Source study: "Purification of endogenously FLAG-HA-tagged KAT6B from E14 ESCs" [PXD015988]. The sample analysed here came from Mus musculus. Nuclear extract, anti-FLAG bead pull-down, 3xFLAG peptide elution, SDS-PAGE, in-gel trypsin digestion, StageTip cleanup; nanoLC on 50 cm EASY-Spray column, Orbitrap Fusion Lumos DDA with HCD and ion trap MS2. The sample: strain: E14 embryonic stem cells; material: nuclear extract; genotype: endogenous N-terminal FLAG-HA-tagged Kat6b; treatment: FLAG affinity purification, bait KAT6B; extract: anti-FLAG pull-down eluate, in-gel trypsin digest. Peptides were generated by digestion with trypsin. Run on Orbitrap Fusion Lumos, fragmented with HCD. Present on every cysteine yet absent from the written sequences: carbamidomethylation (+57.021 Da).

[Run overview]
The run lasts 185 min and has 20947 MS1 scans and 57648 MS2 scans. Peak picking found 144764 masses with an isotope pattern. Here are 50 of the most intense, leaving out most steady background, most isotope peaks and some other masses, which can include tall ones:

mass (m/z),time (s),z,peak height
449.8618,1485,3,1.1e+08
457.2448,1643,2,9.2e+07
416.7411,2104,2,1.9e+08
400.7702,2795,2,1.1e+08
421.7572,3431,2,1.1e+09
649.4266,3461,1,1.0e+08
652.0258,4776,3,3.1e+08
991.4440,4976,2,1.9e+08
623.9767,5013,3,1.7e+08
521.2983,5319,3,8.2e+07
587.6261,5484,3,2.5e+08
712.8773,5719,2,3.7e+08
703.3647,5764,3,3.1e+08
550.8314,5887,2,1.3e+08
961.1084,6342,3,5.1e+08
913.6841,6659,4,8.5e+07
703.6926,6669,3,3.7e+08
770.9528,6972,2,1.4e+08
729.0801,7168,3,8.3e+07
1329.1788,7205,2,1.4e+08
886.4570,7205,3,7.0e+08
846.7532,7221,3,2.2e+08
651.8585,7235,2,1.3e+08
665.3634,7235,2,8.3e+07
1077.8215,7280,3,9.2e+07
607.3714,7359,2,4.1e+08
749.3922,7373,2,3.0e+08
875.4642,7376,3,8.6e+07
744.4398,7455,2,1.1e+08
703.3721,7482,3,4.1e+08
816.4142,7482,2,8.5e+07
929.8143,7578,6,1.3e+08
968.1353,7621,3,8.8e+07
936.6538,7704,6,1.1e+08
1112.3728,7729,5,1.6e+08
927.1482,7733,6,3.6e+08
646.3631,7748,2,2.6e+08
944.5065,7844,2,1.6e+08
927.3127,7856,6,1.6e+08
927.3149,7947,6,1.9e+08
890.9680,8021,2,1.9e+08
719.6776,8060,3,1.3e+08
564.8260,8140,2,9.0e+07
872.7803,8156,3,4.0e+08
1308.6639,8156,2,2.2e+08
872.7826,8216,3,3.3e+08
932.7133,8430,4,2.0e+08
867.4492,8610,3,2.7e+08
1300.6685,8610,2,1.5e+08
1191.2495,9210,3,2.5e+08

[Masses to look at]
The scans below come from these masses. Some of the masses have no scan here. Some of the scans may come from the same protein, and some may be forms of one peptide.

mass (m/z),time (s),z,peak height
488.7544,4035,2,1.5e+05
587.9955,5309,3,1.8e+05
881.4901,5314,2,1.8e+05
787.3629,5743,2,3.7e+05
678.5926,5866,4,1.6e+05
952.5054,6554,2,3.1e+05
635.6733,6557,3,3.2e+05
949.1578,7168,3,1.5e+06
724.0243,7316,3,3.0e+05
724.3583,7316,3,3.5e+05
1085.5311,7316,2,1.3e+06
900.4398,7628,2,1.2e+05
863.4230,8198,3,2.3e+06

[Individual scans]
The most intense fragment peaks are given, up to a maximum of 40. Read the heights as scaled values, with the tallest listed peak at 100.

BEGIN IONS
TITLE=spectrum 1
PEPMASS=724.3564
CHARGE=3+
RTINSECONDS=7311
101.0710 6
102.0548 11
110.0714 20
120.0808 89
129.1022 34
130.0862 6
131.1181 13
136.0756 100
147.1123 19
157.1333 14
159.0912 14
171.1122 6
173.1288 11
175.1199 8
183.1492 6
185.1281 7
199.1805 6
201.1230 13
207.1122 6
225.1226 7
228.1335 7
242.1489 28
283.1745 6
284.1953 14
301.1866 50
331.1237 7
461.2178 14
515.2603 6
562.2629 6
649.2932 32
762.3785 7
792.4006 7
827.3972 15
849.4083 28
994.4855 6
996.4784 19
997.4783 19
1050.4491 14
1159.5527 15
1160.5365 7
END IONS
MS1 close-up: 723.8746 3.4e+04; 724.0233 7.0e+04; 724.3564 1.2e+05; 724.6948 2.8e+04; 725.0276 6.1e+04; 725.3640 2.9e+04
Fragment ions:
y1 147.1123
y3 301.1866
y4 461.2178
y5 562.2629
y6 649.2932
y7 762.3785
y8 849.4083
y9 996.4784
y10 1159.5527
b2 242.1489
b4 515.2603
b7 827.3972
y1-H2O 129.1022
y1-NH3 130.0862
y3-H2O 283.1745
b2-NH3 225.1226
b9-NH3 994.4855
LA-CO internal 157.1333
SL-CO internal 173.1288
LA internal 185.1281
SL internal 201.1230
NL internal 228.1335
imm. Q 101.0710
imm. F 120.0808
imm. Y 136.0756
imm. W 159.0912
y9 M+1 997.4783
Proposed sequence: LQWSPTNLAYFSLSTCPGK via the M+1 peak - good, 95%
Protein: Leucine-rich repeat and WD repeat-containing protein 1 (LRWD1, Q8BUI3)

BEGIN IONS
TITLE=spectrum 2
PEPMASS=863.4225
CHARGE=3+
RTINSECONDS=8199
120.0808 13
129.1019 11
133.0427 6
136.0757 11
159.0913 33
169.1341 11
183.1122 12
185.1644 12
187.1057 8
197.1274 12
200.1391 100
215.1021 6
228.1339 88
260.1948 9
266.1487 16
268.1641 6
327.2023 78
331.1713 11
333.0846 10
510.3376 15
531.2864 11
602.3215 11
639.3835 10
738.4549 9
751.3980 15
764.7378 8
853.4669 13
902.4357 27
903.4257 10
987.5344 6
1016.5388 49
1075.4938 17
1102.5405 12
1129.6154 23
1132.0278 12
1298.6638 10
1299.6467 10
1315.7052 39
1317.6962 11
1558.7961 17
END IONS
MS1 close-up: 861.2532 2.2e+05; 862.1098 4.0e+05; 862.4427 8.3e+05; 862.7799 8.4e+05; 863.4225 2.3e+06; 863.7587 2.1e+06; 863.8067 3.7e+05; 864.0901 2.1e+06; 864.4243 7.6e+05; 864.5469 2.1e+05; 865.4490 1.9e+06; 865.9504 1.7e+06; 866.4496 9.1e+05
Fragment ions:
y2 260.1948
y4 510.3376
y5 639.3835
y6 738.4549
y7 853.4669
y8 1016.5388
y9 1129.6154
y10 1315.7052
y12 2+ 751.3980
y13 1558.7961
b2 228.1339
b3 327.2023
y1-H2O 129.1019
y10-NH3 1298.6638
a2 200.1391
SV internal 187.1057
DV internal 215.1021
CGD internal 333.0846
imm. C(cam) 133.0427
imm. Y 136.0757
imm. W 159.0913
Proposed sequence: NLVLCGDEEGSVWIYDVEHLLK - good, 90%
Protein: Leucine-rich repeat and WD repeat-containing protein 1 (LRWD1, Q8BUI3)

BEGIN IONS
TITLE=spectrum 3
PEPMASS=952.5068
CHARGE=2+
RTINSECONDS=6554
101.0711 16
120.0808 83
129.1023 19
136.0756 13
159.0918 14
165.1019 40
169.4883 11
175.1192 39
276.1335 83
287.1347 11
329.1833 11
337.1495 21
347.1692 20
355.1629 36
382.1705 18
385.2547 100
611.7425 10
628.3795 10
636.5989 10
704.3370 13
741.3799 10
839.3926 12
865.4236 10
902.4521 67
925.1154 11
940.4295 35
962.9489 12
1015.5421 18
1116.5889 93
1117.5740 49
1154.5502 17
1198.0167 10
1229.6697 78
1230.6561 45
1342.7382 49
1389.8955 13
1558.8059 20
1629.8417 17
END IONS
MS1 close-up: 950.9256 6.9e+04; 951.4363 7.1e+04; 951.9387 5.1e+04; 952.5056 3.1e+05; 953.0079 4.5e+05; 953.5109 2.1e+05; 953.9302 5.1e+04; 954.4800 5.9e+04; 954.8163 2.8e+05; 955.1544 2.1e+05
Fragment ions:
y1 175.1192
y3 385.2547
y6 628.3795
y8 902.4521
y9 1015.5421
y11 1229.6697
y12 1342.7382
b2 276.1335
b3 347.1692
b10 1116.5889
QAS internal 287.1347
SQL internal 329.1833
imm. Q 101.0711
imm. F 120.0808
Proposed sequence: FQASQLLTLNCGSVPLR - firm, 99%
Protein: Leucine-rich repeat and WD repeat-containing protein 1 (LRWD1, Q8BUI3)

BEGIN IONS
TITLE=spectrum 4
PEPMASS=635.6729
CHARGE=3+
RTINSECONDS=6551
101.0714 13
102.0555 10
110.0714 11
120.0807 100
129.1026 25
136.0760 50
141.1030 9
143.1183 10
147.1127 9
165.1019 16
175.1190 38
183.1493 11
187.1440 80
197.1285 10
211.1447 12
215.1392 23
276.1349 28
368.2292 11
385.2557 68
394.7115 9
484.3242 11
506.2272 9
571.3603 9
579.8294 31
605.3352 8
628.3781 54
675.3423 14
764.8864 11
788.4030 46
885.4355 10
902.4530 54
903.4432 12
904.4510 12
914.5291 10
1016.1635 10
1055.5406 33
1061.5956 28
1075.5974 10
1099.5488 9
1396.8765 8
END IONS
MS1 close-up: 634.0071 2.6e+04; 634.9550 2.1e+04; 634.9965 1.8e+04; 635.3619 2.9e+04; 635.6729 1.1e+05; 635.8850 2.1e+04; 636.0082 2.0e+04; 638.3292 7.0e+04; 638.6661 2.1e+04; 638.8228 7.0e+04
Fragment ions:
y1 175.1190
y3 385.2557
y4 484.3242
y5 571.3603
y6 628.3781
y7 788.4030
y7 2+ 394.7115
y8 902.4530
b2 276.1349
b6 675.3423
y3-NH3 368.2292
y10-NH3 1099.5488
PL-CO internal 183.1493
LT-CO internal 187.1440
VP internal 197.1285
PL internal 211.1447
LT internal 215.1392
imm. Q 101.0714
imm. F 120.0807
Proposed sequence: FQASQLLTLNCGSVPLR via the M+1 peak - firm, 99%
Protein: Leucine-rich repeat and WD repeat-containing protein 1 (LRWD1, Q8BUI3)

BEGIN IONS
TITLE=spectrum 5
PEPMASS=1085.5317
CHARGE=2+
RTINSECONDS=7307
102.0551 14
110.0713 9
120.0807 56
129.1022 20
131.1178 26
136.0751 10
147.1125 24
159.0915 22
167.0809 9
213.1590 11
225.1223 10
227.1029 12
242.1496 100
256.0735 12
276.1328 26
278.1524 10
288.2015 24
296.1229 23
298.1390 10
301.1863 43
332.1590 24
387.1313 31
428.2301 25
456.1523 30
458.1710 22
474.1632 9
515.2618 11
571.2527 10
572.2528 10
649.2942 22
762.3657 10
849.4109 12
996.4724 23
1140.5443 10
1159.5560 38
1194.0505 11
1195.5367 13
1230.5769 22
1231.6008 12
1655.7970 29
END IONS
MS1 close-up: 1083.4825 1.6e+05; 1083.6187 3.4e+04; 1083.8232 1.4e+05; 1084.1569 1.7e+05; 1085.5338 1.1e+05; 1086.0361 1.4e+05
Fragment ions:
y1 147.1125
y3 301.1863
y6 649.2942
y8 849.4109
y9 996.4724
y10 1159.5560
y11 1230.5769
y15 1655.7970
b2 242.1496
b3 428.2301
b4 515.2618
y1-H2O 129.1022
b2-NH3 225.1223
imm. F 120.0807
imm. Y 136.0751
imm. W 159.0915
Proposed sequence: LQWSPTNLAYFSLSTCPGK - firm, 99%
Protein: Leucine-rich repeat and WD repeat-containing protein 1 (LRWD1, Q8BUI3)

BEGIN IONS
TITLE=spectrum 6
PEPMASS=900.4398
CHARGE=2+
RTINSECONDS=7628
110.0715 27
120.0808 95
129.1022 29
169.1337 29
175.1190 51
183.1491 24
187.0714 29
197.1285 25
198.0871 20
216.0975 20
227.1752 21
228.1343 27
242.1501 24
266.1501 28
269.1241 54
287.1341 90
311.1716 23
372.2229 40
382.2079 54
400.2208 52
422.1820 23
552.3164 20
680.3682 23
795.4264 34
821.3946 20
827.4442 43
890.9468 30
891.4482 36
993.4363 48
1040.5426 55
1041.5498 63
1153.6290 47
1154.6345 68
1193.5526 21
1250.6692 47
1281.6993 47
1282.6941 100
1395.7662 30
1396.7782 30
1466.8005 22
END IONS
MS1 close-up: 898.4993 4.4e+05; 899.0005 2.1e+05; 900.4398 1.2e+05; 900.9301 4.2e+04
Fragment ions:
y8 1040.5426
y9 1153.6290
y10 1250.6692
b2 187.0714
y1-H2O 129.1022
precursor-H2O 2+ 891.4482
imm. F 120.0808
y8 M+1 1041.5498
Proposed sequence: GEFSEPILEEDFLFK - good, 90%
Protein: Zinc finger protein 42 (Zfp42, P22227)

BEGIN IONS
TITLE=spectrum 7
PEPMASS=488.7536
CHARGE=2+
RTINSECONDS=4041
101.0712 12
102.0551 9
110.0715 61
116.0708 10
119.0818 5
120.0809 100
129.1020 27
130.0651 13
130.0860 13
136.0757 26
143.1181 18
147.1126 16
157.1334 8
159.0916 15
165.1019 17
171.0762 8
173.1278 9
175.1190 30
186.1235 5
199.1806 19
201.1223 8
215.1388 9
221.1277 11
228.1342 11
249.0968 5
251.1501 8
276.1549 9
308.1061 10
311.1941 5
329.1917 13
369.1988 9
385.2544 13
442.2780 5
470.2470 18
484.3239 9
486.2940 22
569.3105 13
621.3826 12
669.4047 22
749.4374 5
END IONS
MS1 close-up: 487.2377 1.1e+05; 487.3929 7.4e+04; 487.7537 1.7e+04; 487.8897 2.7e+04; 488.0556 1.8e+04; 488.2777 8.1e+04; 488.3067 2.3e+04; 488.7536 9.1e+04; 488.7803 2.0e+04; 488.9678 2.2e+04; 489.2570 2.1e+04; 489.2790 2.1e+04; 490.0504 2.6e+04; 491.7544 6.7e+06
Fragment ions:
y1 175.1190
y3 329.1917
y4 442.2780
y6 669.4047
b2 308.1061
imm. F 120.0809
Proposed sequence: FCNLIGPR - firm, 99%
Protein: Probable ATP-dependent RNA helicase DHX40 (Dhx40, Q6PE54)

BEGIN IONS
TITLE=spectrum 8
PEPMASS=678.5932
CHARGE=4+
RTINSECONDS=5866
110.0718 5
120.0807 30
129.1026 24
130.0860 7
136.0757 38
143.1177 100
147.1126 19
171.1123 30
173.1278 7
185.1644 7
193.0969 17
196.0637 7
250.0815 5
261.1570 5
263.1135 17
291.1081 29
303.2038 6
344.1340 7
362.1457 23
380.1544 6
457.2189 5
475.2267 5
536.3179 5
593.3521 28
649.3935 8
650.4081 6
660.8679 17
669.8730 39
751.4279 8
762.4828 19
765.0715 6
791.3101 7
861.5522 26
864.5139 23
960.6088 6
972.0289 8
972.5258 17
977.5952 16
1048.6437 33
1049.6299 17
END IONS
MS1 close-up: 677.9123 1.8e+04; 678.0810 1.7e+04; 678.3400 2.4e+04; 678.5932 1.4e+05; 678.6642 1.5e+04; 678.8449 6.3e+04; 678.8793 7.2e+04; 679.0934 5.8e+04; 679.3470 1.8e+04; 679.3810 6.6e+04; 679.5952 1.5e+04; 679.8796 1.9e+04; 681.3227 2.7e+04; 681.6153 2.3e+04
Fragment ions:
y1 147.1126
y4 536.3179
y5 649.3935
y6 762.4828
y7 861.5522
y8 960.6088
y17 2+ 972.0289
b2 171.1123
b14 2+ 791.3101
y1-H2O 129.1026
y1-NH3 130.0860
a2 143.1177
IF internal 261.1570
imm. F 120.0807
imm. Y 136.0757
y17 2+ M+1 972.5258
Proposed sequence: AVGYSCMPNNKDEDGLVVLIFNKK - good, 90%
Protein: Nuclear pore complex protein Nup54 (Nup54, Q8BTS4)

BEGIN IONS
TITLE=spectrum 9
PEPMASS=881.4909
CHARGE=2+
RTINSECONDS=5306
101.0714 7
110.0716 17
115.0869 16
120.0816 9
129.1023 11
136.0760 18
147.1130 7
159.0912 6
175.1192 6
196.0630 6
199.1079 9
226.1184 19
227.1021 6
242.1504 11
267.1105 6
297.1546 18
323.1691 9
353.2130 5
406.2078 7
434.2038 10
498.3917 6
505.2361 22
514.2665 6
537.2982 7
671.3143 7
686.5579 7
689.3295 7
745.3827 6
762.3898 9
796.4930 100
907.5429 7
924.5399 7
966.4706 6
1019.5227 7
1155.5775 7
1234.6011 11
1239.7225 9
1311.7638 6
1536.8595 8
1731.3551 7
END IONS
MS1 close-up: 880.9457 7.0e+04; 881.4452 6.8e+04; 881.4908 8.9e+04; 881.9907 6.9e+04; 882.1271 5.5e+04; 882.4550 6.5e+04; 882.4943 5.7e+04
Fragment ions:
y1 147.1130
y7 796.4930
y8 924.5399
y11 1239.7225
b2 227.1021
b9 966.4706
y1-H2O 129.1023
b4-H2O 434.2038
b5-H2O 505.2361
a2 199.1079
PQA internal 297.1546
PPQ internal 323.1691
PPTQI internal 537.2982
imm. Q 101.0714
Proposed sequence: EPPQATTLQPPTQILK - good, 90%
Protein: Leucine-rich repeat and WD repeat-containing protein 1 (LRWD1, Q8BUI3)

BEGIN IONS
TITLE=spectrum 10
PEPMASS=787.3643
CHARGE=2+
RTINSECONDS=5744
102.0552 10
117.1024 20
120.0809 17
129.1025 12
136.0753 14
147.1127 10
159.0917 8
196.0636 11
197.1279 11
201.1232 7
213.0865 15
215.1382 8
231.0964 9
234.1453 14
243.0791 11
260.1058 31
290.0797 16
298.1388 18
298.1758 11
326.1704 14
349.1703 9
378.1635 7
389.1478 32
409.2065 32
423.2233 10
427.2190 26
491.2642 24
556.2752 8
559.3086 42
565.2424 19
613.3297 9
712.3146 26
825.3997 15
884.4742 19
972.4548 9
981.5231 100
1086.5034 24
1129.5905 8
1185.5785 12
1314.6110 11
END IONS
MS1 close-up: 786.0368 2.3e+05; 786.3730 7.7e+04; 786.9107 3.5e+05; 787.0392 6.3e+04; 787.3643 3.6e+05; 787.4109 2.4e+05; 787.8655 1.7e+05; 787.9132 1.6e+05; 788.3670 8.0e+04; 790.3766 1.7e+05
Fragment ions:
y1 147.1127
y2 234.1453
y3 349.1703
y5 565.2424
y6 712.3146
y7 825.3997
y8 972.4548
y9 1086.5034
y10 1185.5785
y11 1314.6110
b2 260.1058
b3 389.1478
y1-H2O 129.1025
imm. E 102.0552
imm. F 120.0809
Proposed sequence: VCEVNFIFSEDSK - firm, 99%
Protein: Leucine-rich repeat and WD repeat-containing protein 1 (LRWD1, Q8BUI3)

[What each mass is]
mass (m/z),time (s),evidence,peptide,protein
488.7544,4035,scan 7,FCNLIGPR,Dhx40
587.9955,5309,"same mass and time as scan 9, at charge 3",EPPQATTLQPPTQILK,LRWD1
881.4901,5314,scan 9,EPPQATTLQPPTQILK,LRWD1
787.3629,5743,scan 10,VCEVNFIFSEDSK,LRWD1
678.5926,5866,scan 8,AVGYSCMPNNKDEDGLVVLIFNKK,Nup54
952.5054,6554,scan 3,FQASQLLTLNCGSVPLR,LRWD1
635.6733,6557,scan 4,FQASQLLTLNCGSVPLR via the M+1 peak,LRWD1
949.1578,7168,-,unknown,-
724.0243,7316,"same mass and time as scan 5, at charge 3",LQWSPTNLAYFSLSTCPGK,LRWD1
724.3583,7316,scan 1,LQWSPTNLAYFSLSTCPGK via the M+1 peak,LRWD1
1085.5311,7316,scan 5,LQWSPTNLAYFSLSTCPGK,LRWD1
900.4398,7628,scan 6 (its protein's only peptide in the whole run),GEFSEPILEEDFLFK,Zfp42 (rests on one peptide)
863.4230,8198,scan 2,NLVLCGDEEGSVWIYDVEHLLK,LRWD1

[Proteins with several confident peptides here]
- Scans 1, 2, 3, 4, 5, 9 and 10: 5 peptides of Leucine-rich repeat and WD repeat-containing protein 1 (LRWD1, Q8BUI3). These scans cover residues 433-449, 484-496 and 549-605 of its 648 residues.